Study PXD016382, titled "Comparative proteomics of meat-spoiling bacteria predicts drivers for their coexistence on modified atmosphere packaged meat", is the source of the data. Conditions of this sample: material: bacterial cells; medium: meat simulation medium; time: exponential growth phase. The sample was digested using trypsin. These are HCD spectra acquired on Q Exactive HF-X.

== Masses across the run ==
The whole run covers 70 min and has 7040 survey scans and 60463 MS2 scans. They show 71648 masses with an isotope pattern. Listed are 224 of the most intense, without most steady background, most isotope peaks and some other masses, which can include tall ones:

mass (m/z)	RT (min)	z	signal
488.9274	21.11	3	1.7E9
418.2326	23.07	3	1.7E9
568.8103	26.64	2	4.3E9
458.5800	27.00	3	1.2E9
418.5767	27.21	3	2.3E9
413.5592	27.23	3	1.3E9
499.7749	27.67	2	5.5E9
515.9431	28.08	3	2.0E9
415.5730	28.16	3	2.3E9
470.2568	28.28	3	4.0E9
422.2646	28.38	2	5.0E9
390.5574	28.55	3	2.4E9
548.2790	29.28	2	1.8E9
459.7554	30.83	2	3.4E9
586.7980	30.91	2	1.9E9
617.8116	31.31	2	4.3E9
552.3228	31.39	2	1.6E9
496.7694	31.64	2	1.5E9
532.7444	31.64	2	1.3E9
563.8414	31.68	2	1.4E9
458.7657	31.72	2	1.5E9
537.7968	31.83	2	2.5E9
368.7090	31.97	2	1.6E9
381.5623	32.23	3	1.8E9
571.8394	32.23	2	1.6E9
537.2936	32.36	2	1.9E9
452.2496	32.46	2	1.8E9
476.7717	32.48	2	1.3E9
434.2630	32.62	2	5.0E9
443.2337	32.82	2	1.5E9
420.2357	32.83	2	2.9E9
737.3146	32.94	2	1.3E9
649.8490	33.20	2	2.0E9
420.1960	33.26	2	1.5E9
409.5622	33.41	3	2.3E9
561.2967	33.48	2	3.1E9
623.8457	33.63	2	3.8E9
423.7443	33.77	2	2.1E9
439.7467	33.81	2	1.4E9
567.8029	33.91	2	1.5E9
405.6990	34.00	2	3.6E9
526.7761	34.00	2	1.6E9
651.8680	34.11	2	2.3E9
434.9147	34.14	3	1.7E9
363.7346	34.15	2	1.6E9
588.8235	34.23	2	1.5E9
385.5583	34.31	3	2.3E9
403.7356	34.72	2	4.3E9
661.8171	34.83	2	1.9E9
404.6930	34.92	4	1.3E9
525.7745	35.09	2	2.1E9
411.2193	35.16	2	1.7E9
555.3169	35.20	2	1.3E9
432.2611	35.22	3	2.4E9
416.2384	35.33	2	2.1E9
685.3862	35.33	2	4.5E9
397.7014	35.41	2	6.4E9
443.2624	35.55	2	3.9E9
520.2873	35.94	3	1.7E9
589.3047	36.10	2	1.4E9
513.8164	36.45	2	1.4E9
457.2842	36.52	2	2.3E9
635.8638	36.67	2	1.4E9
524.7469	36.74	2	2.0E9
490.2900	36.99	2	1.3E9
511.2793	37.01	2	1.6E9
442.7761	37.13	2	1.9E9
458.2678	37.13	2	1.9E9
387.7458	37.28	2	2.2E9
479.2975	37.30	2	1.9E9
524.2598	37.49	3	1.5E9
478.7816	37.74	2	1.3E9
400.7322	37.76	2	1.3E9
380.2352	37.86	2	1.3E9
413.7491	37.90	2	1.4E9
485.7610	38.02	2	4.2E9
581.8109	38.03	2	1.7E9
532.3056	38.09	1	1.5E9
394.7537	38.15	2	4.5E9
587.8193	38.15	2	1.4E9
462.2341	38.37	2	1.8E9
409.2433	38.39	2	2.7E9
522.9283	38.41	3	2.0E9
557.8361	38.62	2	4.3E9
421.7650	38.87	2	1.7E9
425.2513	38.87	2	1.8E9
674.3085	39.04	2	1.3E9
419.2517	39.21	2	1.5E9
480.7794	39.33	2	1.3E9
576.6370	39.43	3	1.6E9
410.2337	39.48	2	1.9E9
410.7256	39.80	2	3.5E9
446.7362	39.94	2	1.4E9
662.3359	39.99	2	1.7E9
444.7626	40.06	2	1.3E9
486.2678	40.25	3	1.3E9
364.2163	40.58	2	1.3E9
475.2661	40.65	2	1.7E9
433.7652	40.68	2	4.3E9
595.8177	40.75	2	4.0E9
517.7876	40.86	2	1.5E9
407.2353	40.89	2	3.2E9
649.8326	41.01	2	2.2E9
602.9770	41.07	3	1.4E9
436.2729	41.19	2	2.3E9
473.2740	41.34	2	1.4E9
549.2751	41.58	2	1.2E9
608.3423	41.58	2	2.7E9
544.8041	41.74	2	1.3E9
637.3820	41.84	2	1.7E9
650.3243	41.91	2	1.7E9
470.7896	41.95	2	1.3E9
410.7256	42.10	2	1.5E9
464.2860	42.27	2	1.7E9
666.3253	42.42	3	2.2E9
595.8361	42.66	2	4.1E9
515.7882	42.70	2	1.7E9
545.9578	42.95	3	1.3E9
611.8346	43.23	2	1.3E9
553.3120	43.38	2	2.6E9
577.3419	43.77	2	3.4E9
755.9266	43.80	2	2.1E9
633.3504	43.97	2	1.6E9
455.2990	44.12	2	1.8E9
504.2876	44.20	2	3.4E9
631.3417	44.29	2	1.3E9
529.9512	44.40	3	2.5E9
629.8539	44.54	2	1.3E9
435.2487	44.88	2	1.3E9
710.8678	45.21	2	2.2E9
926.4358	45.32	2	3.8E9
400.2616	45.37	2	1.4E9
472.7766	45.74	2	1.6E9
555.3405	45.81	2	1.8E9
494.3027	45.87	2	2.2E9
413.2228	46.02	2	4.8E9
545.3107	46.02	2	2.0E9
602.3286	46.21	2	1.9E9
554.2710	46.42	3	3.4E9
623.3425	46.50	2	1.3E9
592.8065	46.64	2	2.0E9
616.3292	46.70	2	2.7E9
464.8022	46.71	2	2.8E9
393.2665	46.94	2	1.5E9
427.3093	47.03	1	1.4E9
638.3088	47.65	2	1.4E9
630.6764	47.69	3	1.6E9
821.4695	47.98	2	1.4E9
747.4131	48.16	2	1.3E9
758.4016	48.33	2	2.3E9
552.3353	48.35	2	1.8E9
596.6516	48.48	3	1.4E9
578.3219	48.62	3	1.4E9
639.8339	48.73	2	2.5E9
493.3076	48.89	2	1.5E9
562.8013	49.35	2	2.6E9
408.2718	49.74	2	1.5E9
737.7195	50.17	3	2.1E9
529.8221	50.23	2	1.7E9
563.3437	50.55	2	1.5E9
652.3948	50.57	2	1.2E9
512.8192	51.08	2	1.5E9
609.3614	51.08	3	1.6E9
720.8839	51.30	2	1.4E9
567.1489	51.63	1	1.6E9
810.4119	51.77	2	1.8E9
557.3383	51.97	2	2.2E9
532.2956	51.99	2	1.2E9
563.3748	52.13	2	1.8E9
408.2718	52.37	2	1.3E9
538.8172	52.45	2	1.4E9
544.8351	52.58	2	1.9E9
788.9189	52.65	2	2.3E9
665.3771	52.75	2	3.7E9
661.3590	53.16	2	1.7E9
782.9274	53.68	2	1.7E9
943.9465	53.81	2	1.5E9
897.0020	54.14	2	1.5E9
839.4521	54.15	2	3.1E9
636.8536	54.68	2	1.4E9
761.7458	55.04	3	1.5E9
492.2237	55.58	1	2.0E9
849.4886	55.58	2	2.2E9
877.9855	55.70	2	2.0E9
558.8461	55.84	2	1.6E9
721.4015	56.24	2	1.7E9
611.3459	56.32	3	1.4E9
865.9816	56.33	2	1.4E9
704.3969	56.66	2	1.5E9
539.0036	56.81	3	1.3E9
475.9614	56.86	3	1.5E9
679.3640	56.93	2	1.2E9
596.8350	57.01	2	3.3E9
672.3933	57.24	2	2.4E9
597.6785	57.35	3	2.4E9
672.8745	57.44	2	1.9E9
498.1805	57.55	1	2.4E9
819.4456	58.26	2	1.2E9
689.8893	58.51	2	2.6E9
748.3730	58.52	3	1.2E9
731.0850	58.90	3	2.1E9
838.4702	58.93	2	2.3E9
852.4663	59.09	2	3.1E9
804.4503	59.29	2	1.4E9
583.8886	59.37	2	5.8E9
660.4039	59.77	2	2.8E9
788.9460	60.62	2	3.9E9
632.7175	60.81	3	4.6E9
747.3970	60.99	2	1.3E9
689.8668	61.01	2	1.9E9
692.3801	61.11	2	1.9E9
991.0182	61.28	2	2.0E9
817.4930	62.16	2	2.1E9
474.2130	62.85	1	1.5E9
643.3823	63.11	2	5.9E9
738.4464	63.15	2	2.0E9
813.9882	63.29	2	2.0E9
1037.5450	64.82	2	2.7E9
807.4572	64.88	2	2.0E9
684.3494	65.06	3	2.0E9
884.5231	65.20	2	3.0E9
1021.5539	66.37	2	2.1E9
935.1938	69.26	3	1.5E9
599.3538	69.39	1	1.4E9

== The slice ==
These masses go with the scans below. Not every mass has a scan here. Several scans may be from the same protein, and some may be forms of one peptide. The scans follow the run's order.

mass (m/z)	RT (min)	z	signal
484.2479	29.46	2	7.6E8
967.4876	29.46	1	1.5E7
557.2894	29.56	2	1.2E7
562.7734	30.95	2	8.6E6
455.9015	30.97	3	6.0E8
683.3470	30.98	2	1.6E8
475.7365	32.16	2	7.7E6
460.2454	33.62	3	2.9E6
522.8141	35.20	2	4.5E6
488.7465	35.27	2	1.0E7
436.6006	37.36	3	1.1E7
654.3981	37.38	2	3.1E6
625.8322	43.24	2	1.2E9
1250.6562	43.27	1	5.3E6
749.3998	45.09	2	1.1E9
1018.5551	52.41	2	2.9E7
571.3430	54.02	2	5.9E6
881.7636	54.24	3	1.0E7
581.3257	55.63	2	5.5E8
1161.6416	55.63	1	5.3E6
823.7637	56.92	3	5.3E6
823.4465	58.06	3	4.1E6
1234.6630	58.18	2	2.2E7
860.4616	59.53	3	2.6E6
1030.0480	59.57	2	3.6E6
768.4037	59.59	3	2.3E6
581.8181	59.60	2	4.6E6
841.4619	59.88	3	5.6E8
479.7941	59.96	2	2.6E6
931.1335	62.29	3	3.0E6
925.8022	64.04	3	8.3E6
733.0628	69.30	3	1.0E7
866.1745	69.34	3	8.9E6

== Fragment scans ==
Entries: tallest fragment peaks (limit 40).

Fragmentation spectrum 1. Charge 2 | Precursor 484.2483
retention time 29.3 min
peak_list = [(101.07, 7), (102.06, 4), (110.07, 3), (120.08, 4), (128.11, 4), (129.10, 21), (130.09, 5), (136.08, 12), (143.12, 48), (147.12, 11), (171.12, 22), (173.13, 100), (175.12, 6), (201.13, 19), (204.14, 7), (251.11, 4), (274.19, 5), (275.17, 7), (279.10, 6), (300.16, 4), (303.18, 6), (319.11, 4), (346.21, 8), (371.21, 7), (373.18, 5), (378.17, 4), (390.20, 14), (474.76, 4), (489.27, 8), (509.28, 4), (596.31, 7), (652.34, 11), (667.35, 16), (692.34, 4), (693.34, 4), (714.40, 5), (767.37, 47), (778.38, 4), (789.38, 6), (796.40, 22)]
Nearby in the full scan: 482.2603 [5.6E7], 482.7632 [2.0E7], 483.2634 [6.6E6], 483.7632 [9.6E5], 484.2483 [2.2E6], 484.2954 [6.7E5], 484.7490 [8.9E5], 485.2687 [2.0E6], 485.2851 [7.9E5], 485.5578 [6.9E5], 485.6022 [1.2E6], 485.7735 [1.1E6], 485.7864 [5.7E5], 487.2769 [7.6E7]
Proposed peptide: TVDYVNEK [high]
From: Glucose-6-phosphate isomerase (pgi, A0A1D2LA04)
Peak annotations:
173.13: a2
767.37: y6
129.10: y1-18
201.13: b2
390.20: y3
136.08: imm Y
652.34: y5
147.12: y1
489.27: y4
279.10: int(DY)
130.09: y1-17
373.18: y3-17
251.11: int(DY-28)
102.06: imm E
692.34: b6
378.17: int(VDY)

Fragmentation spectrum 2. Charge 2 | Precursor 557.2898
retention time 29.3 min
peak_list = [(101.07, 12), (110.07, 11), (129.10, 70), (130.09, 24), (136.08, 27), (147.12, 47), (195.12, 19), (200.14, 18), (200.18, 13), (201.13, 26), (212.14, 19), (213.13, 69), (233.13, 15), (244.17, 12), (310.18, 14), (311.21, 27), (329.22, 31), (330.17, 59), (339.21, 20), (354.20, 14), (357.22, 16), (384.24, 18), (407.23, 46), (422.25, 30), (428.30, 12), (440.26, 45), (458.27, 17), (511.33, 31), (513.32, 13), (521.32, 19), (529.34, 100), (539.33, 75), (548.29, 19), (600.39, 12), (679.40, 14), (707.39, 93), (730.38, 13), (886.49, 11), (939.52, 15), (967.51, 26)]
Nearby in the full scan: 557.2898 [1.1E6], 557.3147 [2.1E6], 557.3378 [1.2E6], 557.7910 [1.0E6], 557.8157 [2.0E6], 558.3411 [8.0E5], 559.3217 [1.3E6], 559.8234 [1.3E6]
Proposed peptide: [Gln->pyro-Glu]-QASEDLRSPK [fairly high]
From: Glucose-6-phosphate isomerase (pgi, A0A1D2LA04)
Peak annotations:
147.12: y1
130.09: y1-17
244.17: y2
600.39: y5

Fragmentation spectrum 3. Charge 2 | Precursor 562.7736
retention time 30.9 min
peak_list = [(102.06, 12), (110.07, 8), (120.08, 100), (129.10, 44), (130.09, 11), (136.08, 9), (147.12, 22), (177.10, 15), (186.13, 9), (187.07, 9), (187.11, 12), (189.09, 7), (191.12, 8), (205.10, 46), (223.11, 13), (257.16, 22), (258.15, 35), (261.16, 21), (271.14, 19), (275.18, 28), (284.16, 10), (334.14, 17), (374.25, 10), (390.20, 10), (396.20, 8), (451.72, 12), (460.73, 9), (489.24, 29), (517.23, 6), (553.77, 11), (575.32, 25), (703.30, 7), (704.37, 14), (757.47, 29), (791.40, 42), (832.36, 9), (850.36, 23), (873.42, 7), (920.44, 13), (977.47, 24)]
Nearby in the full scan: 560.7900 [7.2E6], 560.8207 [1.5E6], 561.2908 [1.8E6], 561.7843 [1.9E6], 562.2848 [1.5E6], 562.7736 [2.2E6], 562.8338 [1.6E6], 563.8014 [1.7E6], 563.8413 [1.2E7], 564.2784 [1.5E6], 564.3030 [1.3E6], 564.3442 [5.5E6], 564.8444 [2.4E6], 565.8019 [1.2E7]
Proposed peptide: FGESEGKDQK [high]
From: Glucose-6-phosphate isomerase (pgi, A0A1D2LA04)
Peak annotations:
120.08: imm F
205.10: b2
129.10: y1-18
791.40: y7
258.15: y2-17
489.24: y9^2
275.18: y2
575.32: y5
977.47: y9
850.36: b8
147.12: y1
257.16: y2-18
334.14: b3
177.10: a2
704.37: y6
920.44: y8
451.72: y8-18^2
102.06: imm E
130.09: y1-17
553.77: precursor-18^2
390.20: y3
186.13: int(GK)
187.07: int(GE)
832.36: b8-18
460.73: y8^2
396.20: y7^2

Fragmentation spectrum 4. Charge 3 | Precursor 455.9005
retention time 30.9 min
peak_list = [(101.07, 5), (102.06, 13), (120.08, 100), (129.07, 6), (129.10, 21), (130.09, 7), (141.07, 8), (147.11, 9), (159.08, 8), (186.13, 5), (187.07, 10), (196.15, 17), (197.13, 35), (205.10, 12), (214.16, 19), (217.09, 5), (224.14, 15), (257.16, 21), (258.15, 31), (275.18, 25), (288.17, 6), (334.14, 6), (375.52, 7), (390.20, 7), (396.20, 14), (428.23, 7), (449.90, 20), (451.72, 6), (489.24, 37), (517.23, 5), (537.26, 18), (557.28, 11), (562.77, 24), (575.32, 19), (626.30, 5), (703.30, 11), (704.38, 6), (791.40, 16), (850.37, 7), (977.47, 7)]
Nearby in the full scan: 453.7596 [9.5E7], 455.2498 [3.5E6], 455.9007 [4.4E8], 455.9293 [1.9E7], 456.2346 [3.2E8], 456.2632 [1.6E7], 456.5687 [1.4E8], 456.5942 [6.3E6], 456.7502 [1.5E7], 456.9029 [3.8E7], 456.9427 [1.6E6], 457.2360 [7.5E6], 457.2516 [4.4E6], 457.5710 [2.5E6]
Compared with scan 3, this peptide measures about 241.15 Da heavier. The two peak together, so the shorter may have broken off the longer in the ion source. Shared peaks include that scan's y1, y2, y3, y5, y7, y7^2, y9 and y9^2.
Proposed peptide: QLFGESEGKDQK [high]
From: Glucose-6-phosphate isomerase (pgi, A0A1D2LA04)
Peak annotations:
120.08: imm F
489.24: y9^2
258.15: y2-17
275.18: y2
562.77: y10^2
129.10: y1-18
257.16: y2-18
449.90: precursor-18^3
214.16: a2
575.32: y5
537.26: b10-18^2
791.40: y7
224.14: b2-18
396.20: y7^2
102.06: imm E
205.10: int(FG)
557.28: b5-18
187.07: int(GE)
147.11: y1
159.08: int(GE-28)
428.23: b4-18
977.47: y9
390.20: y3
130.09: y1-17
375.52: y10^3
334.14: int(FGE)
451.72: y8-18^2
288.17: y5^2
101.07: a1
186.13: int(GK)
217.09: int(ES)

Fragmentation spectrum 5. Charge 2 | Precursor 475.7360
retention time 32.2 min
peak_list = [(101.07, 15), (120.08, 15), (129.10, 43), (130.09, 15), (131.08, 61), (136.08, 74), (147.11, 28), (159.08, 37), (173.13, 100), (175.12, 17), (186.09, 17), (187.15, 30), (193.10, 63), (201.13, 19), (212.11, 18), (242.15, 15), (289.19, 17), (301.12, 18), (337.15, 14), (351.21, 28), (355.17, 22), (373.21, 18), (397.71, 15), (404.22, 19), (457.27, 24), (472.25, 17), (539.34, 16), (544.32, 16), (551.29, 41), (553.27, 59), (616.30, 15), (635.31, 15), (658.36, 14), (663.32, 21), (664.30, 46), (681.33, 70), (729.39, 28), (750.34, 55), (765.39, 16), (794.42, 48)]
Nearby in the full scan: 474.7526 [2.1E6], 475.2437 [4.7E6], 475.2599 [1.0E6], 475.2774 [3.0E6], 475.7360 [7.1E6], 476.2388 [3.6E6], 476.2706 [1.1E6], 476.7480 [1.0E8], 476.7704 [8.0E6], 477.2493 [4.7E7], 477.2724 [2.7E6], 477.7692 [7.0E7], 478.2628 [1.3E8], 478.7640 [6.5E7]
Against scan 1, the neutral mass is about 17.02 Da lighter. Recurring here: scan 1's b2 and y1. Moved by the same mass: that scan's y4 to 472.25, y5 to 635.31, y6 to 750.34.
Proposed peptide: TVDYVN[Ammonia-loss]EK [medium]
From: Glucose-6-phosphate isomerase (pgi, A0A1D2LA04), if the peptide is right
Peak annotations:
173.13: a2
136.08: imm Y
750.34: y6
129.10: y1-18
147.11: y1
355.17: y3-18
201.13: b2
472.25: y4
130.09: y1-17
635.31: y5

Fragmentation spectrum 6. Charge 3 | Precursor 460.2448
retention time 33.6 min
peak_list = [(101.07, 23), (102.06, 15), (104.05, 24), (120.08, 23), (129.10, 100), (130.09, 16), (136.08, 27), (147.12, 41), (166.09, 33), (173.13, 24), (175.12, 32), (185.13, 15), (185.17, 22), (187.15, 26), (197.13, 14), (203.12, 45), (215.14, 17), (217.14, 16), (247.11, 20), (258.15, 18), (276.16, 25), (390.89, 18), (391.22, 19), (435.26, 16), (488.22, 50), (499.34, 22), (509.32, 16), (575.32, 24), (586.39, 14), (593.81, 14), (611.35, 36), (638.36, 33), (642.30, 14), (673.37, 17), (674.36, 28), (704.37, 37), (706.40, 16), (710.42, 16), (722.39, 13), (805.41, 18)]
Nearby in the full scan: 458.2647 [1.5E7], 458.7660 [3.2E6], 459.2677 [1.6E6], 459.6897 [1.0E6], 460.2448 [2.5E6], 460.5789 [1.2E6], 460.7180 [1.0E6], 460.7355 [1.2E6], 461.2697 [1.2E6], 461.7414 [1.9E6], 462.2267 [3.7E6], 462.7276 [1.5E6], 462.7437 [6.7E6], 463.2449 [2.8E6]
Proposed peptide: PFDQPGVEAYKK [fairly high]
From: Glucose-6-phosphate isomerase (pgi, A0A1D2LA04)
Peak annotations:
129.10: y1-18
488.22: b4
147.12: y1
638.36: y5
136.08: imm Y
101.07: imm Q
120.08: imm F
217.14: a2
509.32: y4
130.09: y1-17
102.06: imm E
642.30: b6

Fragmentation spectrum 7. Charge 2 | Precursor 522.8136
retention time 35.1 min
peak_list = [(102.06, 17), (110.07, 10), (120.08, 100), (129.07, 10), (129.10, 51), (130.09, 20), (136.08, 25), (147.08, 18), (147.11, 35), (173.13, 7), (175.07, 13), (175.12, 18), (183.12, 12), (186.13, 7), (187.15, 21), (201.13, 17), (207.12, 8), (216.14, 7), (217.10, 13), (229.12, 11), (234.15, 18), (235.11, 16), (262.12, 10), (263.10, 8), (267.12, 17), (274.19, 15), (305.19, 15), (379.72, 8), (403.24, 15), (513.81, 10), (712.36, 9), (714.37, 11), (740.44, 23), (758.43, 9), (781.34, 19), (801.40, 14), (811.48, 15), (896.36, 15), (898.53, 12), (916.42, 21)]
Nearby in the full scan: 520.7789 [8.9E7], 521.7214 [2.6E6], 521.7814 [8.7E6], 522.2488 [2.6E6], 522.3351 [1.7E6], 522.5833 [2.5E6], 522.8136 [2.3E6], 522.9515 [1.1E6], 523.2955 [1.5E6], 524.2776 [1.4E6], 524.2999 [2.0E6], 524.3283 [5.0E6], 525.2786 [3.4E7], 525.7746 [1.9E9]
Proposed peptide: LRLEVEASK [medium]
From: 1-acyl-sn-glycerol-3-phosphate acyltransferase (plsC, A0A1D2KTF0), if the peptide is right
Peak annotations:
129.10: y1-18
147.11: y1
740.44: b6
130.09: y1-17
234.15: y2
102.06: imm E
305.19: y3
811.48: b7
513.81: precursor-18^2
216.14: y2-18

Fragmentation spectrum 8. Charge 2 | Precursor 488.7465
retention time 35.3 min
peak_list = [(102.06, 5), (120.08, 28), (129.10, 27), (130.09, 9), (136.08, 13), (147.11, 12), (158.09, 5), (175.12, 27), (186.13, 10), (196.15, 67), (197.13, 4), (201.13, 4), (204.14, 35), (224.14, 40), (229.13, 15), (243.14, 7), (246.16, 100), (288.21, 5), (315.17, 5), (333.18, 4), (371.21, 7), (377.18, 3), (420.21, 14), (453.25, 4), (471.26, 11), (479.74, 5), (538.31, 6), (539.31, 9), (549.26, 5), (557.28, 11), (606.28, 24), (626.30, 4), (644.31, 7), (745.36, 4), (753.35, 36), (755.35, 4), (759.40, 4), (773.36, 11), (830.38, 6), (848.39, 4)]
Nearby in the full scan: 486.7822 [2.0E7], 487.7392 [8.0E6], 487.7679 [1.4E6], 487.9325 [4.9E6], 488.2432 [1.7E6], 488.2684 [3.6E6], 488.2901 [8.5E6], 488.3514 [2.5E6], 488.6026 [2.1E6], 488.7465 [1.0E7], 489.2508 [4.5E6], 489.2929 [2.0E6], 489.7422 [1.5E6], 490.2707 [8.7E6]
Proposed peptide: unknown

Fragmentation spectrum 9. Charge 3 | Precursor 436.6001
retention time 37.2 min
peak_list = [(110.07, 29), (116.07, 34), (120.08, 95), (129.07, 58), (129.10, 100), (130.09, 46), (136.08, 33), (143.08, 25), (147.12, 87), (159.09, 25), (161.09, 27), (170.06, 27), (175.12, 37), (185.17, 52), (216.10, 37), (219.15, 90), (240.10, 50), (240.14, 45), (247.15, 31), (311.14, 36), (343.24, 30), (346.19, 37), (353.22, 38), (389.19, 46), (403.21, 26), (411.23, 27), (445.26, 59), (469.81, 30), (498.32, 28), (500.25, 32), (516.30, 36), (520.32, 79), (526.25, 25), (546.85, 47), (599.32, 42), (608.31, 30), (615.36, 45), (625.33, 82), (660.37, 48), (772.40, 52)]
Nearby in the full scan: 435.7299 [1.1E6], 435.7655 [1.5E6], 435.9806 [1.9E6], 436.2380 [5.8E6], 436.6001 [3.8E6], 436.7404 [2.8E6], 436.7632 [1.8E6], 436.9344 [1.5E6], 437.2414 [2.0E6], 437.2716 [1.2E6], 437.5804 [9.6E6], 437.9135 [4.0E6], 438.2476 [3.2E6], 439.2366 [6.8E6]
Proposed peptide: TNPGPSALKVPVK [fairly high]
From: 1-acyl-sn-glycerol-3-phosphate acyltransferase (plsC, A0A1D2KTF0)
Peak annotations:
129.10: y1-18
147.12: y1
546.85: y11^2
130.09: y1-17
216.10: b2
469.81: y9^2
343.24: y3
498.32: y10^2

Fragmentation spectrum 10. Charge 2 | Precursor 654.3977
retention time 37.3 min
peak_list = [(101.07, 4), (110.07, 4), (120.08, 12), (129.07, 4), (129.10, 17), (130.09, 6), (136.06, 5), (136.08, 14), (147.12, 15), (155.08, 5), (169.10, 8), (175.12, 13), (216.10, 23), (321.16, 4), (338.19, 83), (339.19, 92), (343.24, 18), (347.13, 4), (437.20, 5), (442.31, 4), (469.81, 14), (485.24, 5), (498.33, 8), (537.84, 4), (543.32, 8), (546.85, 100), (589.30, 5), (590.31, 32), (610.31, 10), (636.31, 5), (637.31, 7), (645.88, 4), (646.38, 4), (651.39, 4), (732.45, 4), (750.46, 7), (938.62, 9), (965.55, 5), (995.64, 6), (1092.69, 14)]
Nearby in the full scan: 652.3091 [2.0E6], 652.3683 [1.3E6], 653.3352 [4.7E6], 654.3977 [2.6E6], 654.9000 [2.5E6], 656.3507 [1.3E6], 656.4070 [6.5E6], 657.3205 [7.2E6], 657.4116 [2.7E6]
The same neutral mass as scan 9, in a different charge state and at about the same time. Recurring here: scan 9's b2, y1, y3, y9^2, y10^2 and y11^2.
Proposed peptide: TNPGPSALKVPVK [high]
From: 1-acyl-sn-glycerol-3-phosphate acyltransferase (plsC, A0A1D2KTF0)
Peak annotations:
546.85: y11^2
216.10: b2
343.24: y3
129.10: y1-18
147.12: y1
469.81: y9^2
1092.69: y11
938.62: y9
498.33: y10^2
995.64: y10
130.09: y1-17
965.55: b10
537.84: y11-18^2
442.31: y4
646.38: precursor-17^2+i
645.88: precursor-17^2

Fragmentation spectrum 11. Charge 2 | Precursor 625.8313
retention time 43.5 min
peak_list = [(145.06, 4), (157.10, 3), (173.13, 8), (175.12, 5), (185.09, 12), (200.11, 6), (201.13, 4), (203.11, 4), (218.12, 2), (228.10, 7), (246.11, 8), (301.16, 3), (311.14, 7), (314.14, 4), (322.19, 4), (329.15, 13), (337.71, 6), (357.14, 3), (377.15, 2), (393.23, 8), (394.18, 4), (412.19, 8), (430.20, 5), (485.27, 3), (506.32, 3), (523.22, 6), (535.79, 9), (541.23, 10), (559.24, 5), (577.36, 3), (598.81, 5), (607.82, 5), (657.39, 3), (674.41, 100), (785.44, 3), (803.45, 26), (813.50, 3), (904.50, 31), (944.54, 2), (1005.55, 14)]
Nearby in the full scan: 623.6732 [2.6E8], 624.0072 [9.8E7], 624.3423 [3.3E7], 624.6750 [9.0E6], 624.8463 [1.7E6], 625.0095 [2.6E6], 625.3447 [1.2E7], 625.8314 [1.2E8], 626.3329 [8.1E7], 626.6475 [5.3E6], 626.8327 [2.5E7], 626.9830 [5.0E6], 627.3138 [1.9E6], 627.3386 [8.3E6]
Proposed peptide: SGTTTEPALAFR [fairly high] or SGTTTEPAIAFR [very low]
I/L variants: identical fragment masses.
From: Glucose-6-phosphate isomerase (pgi, A0A1D2LA04)
Peak annotations for the leading candidate:
674.41: y6
904.50: y8
803.45: y7
1005.55: y9
329.15: b4-18
185.09: int(TT-18)
246.11: b3
393.23: y3
228.10: b3-18
337.71: y6^2
559.24: b6-18
430.20: b5-18
175.12: y1
322.19: y2
203.11: int(TT)
145.06: b2
785.44: y7-18
506.32: y4
218.12: a3

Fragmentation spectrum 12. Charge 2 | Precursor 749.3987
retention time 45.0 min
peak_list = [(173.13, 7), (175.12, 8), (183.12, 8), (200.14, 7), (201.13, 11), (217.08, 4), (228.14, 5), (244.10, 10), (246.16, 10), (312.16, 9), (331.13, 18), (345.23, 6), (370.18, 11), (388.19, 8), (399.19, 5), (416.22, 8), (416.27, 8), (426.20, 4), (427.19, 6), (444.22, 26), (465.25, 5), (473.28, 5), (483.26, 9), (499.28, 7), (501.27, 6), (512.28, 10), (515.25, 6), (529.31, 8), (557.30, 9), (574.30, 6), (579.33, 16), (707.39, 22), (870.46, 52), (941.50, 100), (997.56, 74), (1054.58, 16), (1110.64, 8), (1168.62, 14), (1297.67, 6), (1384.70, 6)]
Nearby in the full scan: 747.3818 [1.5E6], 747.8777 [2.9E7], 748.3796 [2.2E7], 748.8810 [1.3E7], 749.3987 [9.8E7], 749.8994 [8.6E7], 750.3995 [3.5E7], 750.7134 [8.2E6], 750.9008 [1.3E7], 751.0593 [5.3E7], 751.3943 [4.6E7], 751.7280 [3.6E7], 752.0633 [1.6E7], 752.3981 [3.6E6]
Proposed peptide: ISENIAYQYAVAR [high]
From: Glucose-6-phosphate isomerase (pgi, A0A1D2LA04)
Peak annotations:
941.50: y8
870.46: y7
444.22: b4
707.39: y6
331.13: int(SEN)
579.33: y5
1054.58: y9
1168.62: y10
201.13: b2
246.16: y2
244.10: int(EN)
312.16: b3-18
557.30: b5
183.12: b2-18
416.22: a4
529.31: a5
175.12: y1
416.27: y4
173.13: a2
200.14: int(NI-28)
1384.70: y12
1297.67: y11
427.19: b4-17
345.23: y3
228.14: int(NI)
217.08: int(SE)
426.20: b4-18
Likely interfering peptide: TSAGALPLNVAAQER [z=2] - b5 388.19, b6 501.27, y5 574.30, y9 997.56, y10 1110.64

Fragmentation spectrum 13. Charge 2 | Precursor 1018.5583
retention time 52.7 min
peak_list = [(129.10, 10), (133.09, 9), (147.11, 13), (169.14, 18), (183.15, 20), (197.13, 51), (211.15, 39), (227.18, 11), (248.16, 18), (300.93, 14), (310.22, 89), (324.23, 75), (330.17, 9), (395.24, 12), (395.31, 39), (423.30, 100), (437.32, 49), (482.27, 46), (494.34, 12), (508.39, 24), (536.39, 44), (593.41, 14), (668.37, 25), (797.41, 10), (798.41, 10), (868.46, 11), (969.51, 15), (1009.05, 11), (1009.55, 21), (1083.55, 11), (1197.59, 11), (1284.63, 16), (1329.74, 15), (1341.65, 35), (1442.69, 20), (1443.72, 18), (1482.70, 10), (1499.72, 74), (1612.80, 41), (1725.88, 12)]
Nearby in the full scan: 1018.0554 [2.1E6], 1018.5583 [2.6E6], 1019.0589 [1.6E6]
Proposed peptide: no reliable match

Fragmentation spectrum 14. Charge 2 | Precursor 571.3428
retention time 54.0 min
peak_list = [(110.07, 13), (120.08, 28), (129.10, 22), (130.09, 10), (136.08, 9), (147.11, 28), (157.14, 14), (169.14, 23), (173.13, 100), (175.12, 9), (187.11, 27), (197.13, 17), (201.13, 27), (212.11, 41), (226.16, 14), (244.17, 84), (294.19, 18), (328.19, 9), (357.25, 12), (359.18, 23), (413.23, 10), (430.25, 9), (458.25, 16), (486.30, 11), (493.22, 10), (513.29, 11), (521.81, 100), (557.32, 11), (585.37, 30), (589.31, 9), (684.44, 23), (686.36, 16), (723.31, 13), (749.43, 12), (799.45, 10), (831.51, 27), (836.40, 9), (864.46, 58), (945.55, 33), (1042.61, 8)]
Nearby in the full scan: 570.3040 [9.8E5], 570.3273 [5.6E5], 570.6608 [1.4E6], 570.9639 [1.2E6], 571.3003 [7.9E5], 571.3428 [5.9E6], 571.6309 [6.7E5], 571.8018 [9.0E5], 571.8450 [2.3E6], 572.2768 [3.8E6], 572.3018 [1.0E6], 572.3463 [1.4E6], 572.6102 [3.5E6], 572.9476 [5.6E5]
Proposed peptide: VPNFVVEIPK [high]
From: Glucose-6-phosphate isomerase (pgi, A0A1D2LA04)
Peak annotations:
521.81: y9^2
244.17: y2
212.11: int(PN)
945.55: y8
585.37: y5
120.08: imm F
147.11: y1
831.51: y7
684.44: y6
169.14: a2
359.18: int(PNF)
129.10: y1-18
197.13: b2
686.36: int(PNFVVE)
226.16: y2-18
357.25: y3
513.29: y9-17^2
486.30: y4
557.32: b5
130.09: y1-17
328.19: int(VVE)
1042.61: y9

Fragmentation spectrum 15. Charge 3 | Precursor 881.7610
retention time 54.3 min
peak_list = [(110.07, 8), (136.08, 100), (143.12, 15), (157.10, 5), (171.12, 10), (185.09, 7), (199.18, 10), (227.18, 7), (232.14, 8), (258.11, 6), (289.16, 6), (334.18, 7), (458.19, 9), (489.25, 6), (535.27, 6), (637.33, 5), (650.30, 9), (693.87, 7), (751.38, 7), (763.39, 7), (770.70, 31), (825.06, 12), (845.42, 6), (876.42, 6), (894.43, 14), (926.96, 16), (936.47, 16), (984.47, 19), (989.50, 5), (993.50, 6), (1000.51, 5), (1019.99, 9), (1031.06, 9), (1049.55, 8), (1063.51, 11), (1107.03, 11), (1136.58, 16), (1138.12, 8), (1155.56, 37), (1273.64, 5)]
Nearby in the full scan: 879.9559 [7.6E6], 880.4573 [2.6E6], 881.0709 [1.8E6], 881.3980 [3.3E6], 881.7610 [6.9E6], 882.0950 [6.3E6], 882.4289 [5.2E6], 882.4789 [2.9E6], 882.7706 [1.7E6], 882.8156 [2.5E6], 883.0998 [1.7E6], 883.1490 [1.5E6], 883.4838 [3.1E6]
Proposed peptide: GIYPSSAN[Deamidated]YSTDLHSLGQYVQEGR [high]
From: Glucose-6-phosphate isomerase (pgi, A0A1D2LA04)
Peak annotations:
136.08: imm Y
1155.56: y21^2
770.70: y21^3
984.47: y17^2
936.47: y8
926.96: y16^2
1136.58: y10
143.12: a2
825.06: y22^3
1107.03: y20^2
1063.51: y19^2
171.12: b2
458.19: int(PSSAN[Deamidated])
1019.99: y18^2
1049.55: y9
110.07: imm H
232.14: y2
185.09: int(PS)
751.38: y6
334.18: b3
693.87: y12^2
258.11: int(QE)
845.42: y15^2
489.25: y4
1273.64: y11
157.10: int(PS-28)
637.33: y11^2

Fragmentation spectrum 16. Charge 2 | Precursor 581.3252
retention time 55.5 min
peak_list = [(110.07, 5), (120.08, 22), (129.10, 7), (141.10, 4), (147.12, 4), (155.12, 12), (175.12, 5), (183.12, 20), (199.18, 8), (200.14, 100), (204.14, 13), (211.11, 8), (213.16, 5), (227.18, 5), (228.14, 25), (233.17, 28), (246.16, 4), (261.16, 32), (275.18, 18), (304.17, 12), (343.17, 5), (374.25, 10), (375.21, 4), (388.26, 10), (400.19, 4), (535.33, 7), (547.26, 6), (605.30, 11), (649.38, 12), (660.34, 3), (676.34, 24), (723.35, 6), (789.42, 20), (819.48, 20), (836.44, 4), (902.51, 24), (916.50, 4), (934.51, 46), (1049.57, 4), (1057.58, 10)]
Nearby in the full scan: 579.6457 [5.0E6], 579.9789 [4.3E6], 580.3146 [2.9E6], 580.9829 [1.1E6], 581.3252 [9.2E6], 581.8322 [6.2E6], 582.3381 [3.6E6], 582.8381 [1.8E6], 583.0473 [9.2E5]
Proposed peptide: NLDGLNFLAGK [high]
From: Glucose-6-phosphate isomerase (pgi, A0A1D2LA04)
Peak annotations:
200.14: a2
934.51: y9
228.14: b2
120.08: imm F
819.48: y8
275.18: y3
204.14: y2
649.38: y6
388.26: y4
211.11: b2-17
535.33: y5
129.10: y1-18
343.17: b3
400.19: b4
375.21: int(LNF)
147.12: y1
916.50: y9-18
Likely interfering peptide: IFLLASVDER [z=2] - y1 175.12, b2 261.16, y2 304.17, b3 374.25, y5 605.30, y6 676.34, y7 789.42, y8 902.51, y9 1049.57

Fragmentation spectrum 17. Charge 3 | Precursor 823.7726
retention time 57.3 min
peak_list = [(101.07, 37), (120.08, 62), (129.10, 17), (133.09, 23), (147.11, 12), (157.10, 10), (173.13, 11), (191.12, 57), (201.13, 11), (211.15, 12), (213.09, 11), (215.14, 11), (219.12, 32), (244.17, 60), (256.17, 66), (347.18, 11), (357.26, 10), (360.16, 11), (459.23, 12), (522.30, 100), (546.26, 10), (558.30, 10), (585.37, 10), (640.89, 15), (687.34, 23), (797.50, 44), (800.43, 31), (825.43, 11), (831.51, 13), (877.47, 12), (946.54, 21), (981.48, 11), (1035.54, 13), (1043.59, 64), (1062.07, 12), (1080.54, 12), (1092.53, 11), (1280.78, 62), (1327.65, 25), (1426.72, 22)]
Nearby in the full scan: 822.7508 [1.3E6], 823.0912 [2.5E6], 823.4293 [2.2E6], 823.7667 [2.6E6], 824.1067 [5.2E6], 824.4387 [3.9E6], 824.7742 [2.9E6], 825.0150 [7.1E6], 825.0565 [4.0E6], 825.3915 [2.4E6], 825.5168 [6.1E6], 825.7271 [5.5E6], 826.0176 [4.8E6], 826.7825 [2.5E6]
Against scan 14, this peptide measures about 1327.62 Da heavier. Shared peaks include scan 14's y1, y2, y3, y5 and y7.
Proposed peptide: AFQGTLLAHTDGDVPN[Deamidated]FVVEIPK [fairly high]
From: Glucose-6-phosphate isomerase (pgi, A0A1D2LA04)
Peak annotations:
522.30: y9^2
1043.59: y9
120.08: imm F
244.17: y2
191.12: a2
101.07: imm Q
219.12: b2
1327.65: b13
687.34: int(PN[Deamidated]FVVE)
1426.72: b14
946.54: y8
129.10: y1-18
831.51: y7
147.11: y1
459.23: int(VPN[Deamidated]F)
1062.07: y20^2
211.15: int(IP)
347.18: b3
213.09: int(PN[Deamidated])
360.16: int(PN[Deamidated]F)
215.14: int(TL)
558.30: int(PN[Deamidated]FVV)
585.37: y5
357.26: y3

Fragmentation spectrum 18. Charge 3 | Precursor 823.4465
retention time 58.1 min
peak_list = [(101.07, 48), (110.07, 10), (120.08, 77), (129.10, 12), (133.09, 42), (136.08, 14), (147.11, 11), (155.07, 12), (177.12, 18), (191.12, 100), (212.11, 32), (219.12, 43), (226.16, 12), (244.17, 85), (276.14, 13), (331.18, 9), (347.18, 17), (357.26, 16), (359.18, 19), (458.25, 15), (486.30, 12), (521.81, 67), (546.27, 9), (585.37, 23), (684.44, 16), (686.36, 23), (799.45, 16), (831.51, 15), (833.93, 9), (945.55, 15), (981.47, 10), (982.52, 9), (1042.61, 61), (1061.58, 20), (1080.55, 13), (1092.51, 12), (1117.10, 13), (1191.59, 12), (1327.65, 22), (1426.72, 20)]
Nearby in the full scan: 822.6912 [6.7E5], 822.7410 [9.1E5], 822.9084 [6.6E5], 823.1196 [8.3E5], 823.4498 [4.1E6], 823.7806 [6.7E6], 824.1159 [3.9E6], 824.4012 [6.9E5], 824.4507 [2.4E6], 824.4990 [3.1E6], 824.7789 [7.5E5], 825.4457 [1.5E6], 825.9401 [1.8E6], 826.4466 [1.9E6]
Against scan 17, this peptide measures about 0.98 Da lighter. Shared peaks include that scan's b3, b13, b14, y1, y2, y3, y5 and y7. Shifted by that mass, divided by the ion's charge: that scan's y8 to 945.55, y9 to 1042.61, y9^2 to 521.81, y20^2 to 1061.58.
Proposed peptide: AFQGTLLAHTDGDVPNFVVEIPK [high]
From: Glucose-6-phosphate isomerase (pgi, A0A1D2LA04)
Peak annotations:
191.12: a2
244.17: y2
120.08: imm F
521.81: y9^2
1042.61: y9
101.07: imm Q
219.12: b2
212.11: int(PN)
686.36: int(PNFVVE)
585.37: y5
1327.65: b13
1426.72: b14
1061.58: y20^2
359.18: int(PNF)
347.18: b3
357.26: y3
684.44: y6
831.51: y7
458.25: int(VPNF)
945.55: y8
1117.10: y21-17^2
276.14: int(FQ)
486.30: y4
129.10: y1-18
226.16: y2-18
147.11: y1
110.07: imm H
833.93: y15^2

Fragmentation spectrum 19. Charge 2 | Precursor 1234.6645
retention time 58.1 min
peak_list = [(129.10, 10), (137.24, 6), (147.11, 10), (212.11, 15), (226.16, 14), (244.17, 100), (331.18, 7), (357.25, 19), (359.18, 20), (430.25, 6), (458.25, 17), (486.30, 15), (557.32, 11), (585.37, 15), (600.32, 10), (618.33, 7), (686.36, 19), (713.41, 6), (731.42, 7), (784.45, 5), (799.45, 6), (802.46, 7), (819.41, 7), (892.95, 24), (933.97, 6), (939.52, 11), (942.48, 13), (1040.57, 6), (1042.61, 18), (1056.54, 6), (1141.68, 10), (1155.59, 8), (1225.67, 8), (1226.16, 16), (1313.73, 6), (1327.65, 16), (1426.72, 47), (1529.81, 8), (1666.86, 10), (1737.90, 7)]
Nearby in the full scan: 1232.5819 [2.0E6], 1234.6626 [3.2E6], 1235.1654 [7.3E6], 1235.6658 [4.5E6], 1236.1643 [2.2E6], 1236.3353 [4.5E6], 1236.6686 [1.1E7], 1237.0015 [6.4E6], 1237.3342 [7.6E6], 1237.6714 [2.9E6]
Same neutral mass as scan 18, in a different charge state and at about the same time. Recurring here: scan 18's b13, b14, y1, y2, y3, y4, y5 and y9.
Proposed peptide: AFQGTLLAHTDGDVPNFVVEIPK [high]
From: Glucose-6-phosphate isomerase (pgi, A0A1D2LA04)
Peak annotations:
244.17: y2
1426.72: b14
892.95: b17^2
359.18: int(PNF)
686.36: int(PNFVVE)
357.25: y3
1042.61: y9
458.25: int(VPNF)
1226.16: precursor-17^2
1327.65: b13
486.30: y4
212.11: int(PN)
585.37: y5
226.16: y2-18
942.48: b18^2
939.52: b9
557.32: int(PNFVV)
129.10: y1-18
147.11: y1
1666.86: y15
1141.68: y10
600.32: b6-18
1155.59: b11
1529.81: y14
1225.67: precursor-18^2
731.42: b7
819.41: b16^2
618.33: b6
802.46: b8
1737.90: y16
1313.73: y12
1040.57: b10
933.97: b18-17^2
713.41: b7-18
1056.54: b20^2
784.45: b8-18

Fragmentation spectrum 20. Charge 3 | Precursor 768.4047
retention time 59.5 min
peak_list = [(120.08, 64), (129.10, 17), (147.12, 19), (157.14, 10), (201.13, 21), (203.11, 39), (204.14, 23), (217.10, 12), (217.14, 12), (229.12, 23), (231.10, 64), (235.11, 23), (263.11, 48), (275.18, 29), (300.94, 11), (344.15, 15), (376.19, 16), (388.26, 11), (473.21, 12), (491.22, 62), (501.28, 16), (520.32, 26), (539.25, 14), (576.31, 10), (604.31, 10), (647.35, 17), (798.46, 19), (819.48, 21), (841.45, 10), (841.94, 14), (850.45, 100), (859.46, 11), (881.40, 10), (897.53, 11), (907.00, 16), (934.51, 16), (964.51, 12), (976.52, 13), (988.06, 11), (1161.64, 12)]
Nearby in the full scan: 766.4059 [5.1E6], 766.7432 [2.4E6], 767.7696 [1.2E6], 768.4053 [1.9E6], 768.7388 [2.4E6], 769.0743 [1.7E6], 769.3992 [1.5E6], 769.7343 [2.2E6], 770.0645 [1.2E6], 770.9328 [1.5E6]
Proposed peptide: FDIDIPSD[Dehydrated]EKNLDGLNFLAGK [low] or FDIDIPS[Dehydrated]DEKNLDGLNFLAGK [very low] or FDIDIPSDE[Dehydrated]KNLDGLNFLAGK [very low]
The peaks do not settle the modification site.
From: Glucose-6-phosphate isomerase (pgi, A0A1D2LA04)
Peak annotations for the leading candidate:
850.45: y16^2
120.08: imm F
491.22: b4
263.11: b2
275.18: y3
229.12: int(DI)
235.11: a2
204.14: y2
819.48: y8
201.13: int(DI-28)
147.12: y1
129.10: y1-18
907.00: y17^2
934.51: y9
376.19: b3
344.15: int(DID)
841.94: y16-17^2
539.25: int(PSD[Dehydrated]EK)
1161.64: y11
964.51: y18^2
473.21: b4-18
388.26: y4
604.31: b5
841.45: y16-18^2
576.31: a5

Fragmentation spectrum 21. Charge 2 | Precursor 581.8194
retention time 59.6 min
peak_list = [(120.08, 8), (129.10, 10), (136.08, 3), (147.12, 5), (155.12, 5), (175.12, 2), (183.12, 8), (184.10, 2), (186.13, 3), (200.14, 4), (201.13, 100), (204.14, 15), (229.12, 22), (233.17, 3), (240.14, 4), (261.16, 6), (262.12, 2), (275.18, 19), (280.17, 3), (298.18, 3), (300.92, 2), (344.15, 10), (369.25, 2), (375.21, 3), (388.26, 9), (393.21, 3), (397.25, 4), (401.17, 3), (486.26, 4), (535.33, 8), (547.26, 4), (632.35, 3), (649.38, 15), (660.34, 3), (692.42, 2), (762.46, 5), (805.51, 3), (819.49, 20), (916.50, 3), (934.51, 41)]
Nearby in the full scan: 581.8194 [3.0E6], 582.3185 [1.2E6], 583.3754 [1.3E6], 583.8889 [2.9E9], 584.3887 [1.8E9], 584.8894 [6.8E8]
Against scan 16, this peptide measures about 0.99 Da heavier. Recurring here: that scan's y1, y2, y3, y4, y5, y6, y8 and y9. Moved by the same mass: that scan's b2 to 229.12, b3 to 344.15, b4 to 401.17.
Proposed peptide: N[Deamidated]LDGLNFLAGK [high]
From: Glucose-6-phosphate isomerase (pgi, A0A1D2LA04)
Peak annotations:
201.13: a2
934.51: y9
229.12: b2
819.49: y8
275.18: y3
649.38: y6
204.14: y2
129.10: y1-18
344.15: b3
388.26: y4
120.08: imm F
535.33: y5
261.16: int(FL)
147.12: y1
762.46: y7
375.21: int(LNF)
186.13: y2-18
233.17: int(FL-28)
916.50: y9-18
401.17: b4
632.35: y6-17
262.12: int(NF)

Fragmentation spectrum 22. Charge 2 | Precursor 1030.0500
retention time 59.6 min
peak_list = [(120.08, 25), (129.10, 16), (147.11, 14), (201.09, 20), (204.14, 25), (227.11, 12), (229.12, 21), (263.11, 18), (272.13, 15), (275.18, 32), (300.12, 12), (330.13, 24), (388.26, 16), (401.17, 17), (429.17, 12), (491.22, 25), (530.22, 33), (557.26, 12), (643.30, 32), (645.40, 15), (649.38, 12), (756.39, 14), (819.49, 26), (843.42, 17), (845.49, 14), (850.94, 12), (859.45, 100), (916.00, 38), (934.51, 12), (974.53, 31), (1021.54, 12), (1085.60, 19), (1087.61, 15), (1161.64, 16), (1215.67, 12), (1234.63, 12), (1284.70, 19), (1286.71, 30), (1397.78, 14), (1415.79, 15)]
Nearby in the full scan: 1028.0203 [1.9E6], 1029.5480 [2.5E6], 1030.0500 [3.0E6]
Relative to scan 16, the neutral mass is about 897.45 Da heavier. Shared peaks include scan 16's y1, y2, y3, y4, y6, y8 and y9.
Proposed peptide: IDIPSDEKNLDGLNFLAGK [high]
From: Glucose-6-phosphate isomerase (pgi, A0A1D2LA04)
Peak annotations:
859.45: y16^2
916.00: y17^2
275.18: y3
819.49: y8
204.14: y2
120.08: imm F
229.12: b2
129.10: y1-18
388.26: y4
1161.64: y11
147.11: y1
557.26: int(PSDEK)
850.94: y16-17^2
300.12: int(PSD)
1021.54: precursor-17^2
649.38: y6
934.51: y9
429.17: int(PSDE)

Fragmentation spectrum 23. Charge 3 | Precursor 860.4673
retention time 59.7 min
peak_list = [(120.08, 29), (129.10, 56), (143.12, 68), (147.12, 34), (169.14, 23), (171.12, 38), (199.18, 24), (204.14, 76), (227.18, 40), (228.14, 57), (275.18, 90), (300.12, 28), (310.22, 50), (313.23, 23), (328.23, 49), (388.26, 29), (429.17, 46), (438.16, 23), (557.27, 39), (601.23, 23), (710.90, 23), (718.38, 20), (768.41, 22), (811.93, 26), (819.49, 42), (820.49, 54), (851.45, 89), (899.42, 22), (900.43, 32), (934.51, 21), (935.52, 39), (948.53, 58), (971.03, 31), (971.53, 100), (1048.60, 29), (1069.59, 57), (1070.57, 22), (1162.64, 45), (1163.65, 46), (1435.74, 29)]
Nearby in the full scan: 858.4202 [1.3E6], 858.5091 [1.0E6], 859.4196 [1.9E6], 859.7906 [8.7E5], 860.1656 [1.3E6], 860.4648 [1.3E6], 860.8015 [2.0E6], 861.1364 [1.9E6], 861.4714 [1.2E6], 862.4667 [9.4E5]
Proposed peptide: AVGLSGYLLGVNPFDQPGVEAYK[Carbamidomethyl]K [very low] or AVGLSGYLLGVNPFDQPGVE[Carbamidomethyl]AYKK [very low]
The peaks do not settle the modification site.
From: Glucose-6-phosphate isomerase (pgi, A0A1D2LA04), if the peptide is right
Peak annotations for the leading candidate:
143.12: a2
948.53: y8
228.14: b3
129.10: y1-18
171.12: b2
147.12: y1
1435.74: y12
120.08: imm F
718.38: y12^2

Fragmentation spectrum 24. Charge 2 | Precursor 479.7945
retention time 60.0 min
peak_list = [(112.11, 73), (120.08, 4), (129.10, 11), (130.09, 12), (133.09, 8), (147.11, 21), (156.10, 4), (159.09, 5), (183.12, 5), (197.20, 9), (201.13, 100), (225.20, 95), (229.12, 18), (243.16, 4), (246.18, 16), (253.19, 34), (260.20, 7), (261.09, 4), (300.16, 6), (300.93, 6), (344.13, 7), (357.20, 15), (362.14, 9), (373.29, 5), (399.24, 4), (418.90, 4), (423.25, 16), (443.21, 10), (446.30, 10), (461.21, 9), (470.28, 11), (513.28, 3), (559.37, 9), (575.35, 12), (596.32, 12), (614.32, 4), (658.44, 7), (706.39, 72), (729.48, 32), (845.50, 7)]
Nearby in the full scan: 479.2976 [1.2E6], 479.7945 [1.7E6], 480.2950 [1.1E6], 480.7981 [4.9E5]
Proposed peptide: [Delta:H(2)C(2)]-ILMETVVK [low]
From: Glucose-6-phosphate isomerase (pgi, A0A1D2LA04), if the peptide is right
Peak annotations:
201.13: int(TV)
225.20: a2
112.11: a1
706.39: y6
253.19: b2
147.11: y1
246.18: y2
575.35: y5
596.32: b5-18
130.09: y1-17
129.10: y1-18
446.30: y4
461.21: int(METV)
362.14: int(MET)
344.13: int(MET-18)
183.12: int(TV-18)
261.09: int(ME)
513.28: b4

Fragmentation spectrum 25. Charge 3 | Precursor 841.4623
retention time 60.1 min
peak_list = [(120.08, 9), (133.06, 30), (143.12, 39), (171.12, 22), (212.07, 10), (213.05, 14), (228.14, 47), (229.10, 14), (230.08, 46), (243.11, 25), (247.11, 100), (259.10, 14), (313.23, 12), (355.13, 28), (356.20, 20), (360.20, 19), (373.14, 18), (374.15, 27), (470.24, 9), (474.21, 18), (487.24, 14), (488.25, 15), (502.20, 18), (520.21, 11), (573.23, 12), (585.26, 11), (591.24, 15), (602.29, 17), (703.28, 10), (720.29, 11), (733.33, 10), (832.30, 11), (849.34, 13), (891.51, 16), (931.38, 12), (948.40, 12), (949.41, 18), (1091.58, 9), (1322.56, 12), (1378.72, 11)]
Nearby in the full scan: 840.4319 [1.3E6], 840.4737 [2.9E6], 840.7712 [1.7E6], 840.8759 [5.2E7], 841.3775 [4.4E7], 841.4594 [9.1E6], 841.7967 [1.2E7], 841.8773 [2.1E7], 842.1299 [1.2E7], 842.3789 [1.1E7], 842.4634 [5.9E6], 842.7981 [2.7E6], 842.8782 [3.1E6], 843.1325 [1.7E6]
Proposed peptide: AVGLSGYLLGVNPFDQPGVEAYKK [low]
From: Glucose-6-phosphate isomerase (pgi, A0A1D2LA04), if the peptide is right
Peak annotations:
228.14: b3
143.12: a2
171.12: b2
891.51: y8
1378.72: y12
1091.58: y20^2
120.08: imm F

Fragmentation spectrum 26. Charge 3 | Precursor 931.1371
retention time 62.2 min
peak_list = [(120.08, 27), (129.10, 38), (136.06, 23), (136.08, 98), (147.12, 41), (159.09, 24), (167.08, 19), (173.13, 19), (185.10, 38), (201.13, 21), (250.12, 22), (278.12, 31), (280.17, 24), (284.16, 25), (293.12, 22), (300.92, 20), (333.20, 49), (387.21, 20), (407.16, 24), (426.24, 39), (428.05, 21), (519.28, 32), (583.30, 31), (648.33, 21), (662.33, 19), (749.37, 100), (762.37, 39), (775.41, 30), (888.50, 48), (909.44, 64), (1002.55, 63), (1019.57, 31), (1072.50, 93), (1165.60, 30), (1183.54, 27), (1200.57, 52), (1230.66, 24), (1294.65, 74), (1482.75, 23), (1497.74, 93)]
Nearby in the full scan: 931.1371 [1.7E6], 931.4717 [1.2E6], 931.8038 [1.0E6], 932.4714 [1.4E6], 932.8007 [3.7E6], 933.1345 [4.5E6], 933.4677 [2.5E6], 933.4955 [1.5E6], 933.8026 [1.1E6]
Proposed peptide: GKTVEM[Oxidation]LINYEPSLQYFNEWWK [high]
From: Glucose-6-phosphate isomerase (pgi, A0A1D2LA04)
Peak annotations:
749.37: y11^2
136.08: imm Y
1497.74: y11
1072.50: y7
1294.65: b11
909.44: y6
1002.55: b9
1200.57: y8
333.20: y2
888.50: b8
147.12: y1
426.24: int(PSLQ)
762.37: y5
129.10: y1-18
185.10: int(PS)
519.28: y3
583.30: b10^2
278.12: int(NY)
775.41: b7
1165.60: b10
1183.54: y8-17
120.08: imm F
1230.66: b11-64
159.09: imm W
407.16: int(NYE)
250.12: int(NY-28)
293.12: int(YE)
201.13: int(TV)
648.33: y4
173.13: int(TV-28)
167.08: int(PS-18)
662.33: b6

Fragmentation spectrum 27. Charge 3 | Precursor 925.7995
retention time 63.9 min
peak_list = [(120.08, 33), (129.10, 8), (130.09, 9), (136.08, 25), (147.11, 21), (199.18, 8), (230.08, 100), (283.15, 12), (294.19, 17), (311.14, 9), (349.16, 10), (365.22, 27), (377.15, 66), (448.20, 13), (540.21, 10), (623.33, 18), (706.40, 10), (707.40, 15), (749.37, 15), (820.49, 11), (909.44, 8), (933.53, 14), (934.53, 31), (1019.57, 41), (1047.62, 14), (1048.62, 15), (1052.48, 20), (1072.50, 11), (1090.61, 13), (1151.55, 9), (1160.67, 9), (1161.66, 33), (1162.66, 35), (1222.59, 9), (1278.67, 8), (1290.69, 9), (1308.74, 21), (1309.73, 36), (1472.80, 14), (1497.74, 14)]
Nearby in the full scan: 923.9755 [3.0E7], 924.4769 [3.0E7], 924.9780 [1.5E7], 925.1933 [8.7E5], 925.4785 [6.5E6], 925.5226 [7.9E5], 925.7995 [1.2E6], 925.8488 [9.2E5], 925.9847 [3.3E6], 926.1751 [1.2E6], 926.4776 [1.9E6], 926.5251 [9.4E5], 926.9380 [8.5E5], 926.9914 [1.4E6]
Against scan 26, this peptide measures about 16.01 Da lighter. Shared peaks include scan 26's y1, y6, y7, y11 and y11^2.
Proposed peptide: GKTVEMLINYEPSLQYFNEWWK [low]
From: Glucose-6-phosphate isomerase (pgi, A0A1D2LA04), if the peptide is right
Peak annotations:
120.08: imm F
136.08: imm Y
147.11: y1
749.37: y11^2
1497.74: y11
1072.50: y7
130.09: y1-17
129.10: y1-18
1278.67: b11
909.44: y6

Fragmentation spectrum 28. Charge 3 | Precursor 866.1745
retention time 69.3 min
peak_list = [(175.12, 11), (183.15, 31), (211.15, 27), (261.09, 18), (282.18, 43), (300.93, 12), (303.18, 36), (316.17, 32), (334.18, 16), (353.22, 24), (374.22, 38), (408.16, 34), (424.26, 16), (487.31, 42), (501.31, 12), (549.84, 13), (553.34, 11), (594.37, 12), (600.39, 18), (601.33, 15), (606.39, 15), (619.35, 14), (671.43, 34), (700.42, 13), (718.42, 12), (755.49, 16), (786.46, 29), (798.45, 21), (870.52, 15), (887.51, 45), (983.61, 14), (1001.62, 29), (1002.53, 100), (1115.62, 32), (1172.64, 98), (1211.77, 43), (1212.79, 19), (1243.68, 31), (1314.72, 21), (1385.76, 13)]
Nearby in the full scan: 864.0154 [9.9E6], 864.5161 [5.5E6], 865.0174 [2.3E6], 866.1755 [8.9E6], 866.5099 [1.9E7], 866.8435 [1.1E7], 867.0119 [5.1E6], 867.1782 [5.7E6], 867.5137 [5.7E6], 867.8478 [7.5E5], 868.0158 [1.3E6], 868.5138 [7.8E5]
Proposed peptide: FSVLTAVGLLPIAAAGIDTDAILAGAR [high]
From: Glucose-6-phosphate isomerase (pgi, A0A1D2LA04)
Peak annotations:
1002.53: y10
1172.64: y12
887.51: y9
1211.77: b12
282.18: int(PIA)
487.31: y5
374.22: y4
303.18: y3
671.43: y7
1115.62: y11
316.17: b3-18
1243.68: y13
183.15: int(LP-28)
786.46: y8
1001.62: b10
211.15: int(LP)
353.22: int(PIAA)
1314.72: y14
798.45: y17^2
600.39: y6
424.26: int(PIAAA)
334.18: b3
870.52: b9-18
983.61: b10-18
619.35: b6
700.42: b7-18
1385.76: y15
718.42: b7
175.12: y1

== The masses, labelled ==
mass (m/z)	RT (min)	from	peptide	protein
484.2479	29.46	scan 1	TVDYVNEK	pgi
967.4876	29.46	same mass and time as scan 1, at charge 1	TVDYVNEK	pgi
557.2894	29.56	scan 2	[Gln->pyro-Glu]-QASEDLRSPK	pgi
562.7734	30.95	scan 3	FGESEGKDQK	pgi
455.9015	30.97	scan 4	QLFGESEGKDQK	pgi
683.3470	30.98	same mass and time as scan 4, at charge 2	QLFGESEGKDQK	pgi
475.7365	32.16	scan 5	TVDYVN[Ammonia-loss]EK (uncertain)	pgi, if the peptide is right
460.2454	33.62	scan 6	PFDQPGVEAYKK	pgi
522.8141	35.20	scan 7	LRLEVEASK (uncertain)	plsC, if the peptide is right
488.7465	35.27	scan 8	not assigned	-
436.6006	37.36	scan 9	TNPGPSALKVPVK	plsC
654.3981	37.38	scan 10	TNPGPSALKVPVK	plsC
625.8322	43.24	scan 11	SGTTTEPALAFR	pgi
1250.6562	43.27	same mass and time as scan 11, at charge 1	SGTTTEPALAFR	pgi
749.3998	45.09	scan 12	ISENIAYQYAVAR	pgi
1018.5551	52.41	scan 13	not assigned	-
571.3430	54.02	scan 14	VPNFVVEIPK	pgi
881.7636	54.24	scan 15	GIYPSSAN[Deamidated]YSTDLHSLGQYVQEGR	pgi
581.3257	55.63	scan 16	NLDGLNFLAGK	pgi
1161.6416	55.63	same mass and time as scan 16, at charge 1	NLDGLNFLAGK	pgi
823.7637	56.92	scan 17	AFQGTLLAHTDGDVPN[Deamidated]FVVEIPK	pgi
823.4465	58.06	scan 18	AFQGTLLAHTDGDVPNFVVEIPK	pgi
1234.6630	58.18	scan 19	AFQGTLLAHTDGDVPNFVVEIPK	pgi
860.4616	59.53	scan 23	AVGLSGYLLGVNPFDQPGVEAYK[Carbamidomethyl]K (only a guess)	pgi, if the peptide is right
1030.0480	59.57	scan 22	IDIPSDEKNLDGLNFLAGK	pgi
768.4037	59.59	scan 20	FDIDIPSD[Dehydrated]EKNLDGLNFLAGK (site uncertain)	pgi
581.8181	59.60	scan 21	N[Deamidated]LDGLNFLAGK	pgi
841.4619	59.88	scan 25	AVGLSGYLLGVNPFDQPGVEAYKK (uncertain)	pgi, if the peptide is right
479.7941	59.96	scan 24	[Delta:H(2)C(2)]-ILMETVVK (only a guess)	pgi, if the peptide is right
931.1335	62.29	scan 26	GKTVEM[Oxidation]LINYEPSLQYFNEWWK	pgi
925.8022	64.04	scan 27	GKTVEMLINYEPSLQYFNEWWK (uncertain)	pgi, if the peptide is right
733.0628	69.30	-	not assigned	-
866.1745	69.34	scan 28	FSVLTAVGLLPIAAAGIDTDAILAGAR	pgi

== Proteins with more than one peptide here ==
- Scans 1, 2, 3, 4, 6, 11, 12, 14, 15, 16, 17, 18, 19, 20, 21, 22, 26 and 28: 15 peptides of Glucose-6-phosphate isomerase (pgi, A0A1D2LA04). These scans cover residues 145-156, 208-257, 264-321, 336-387 and 415-426 of its 450 residues. Scans 5, 23, 24, 25 and 27 may belong here too.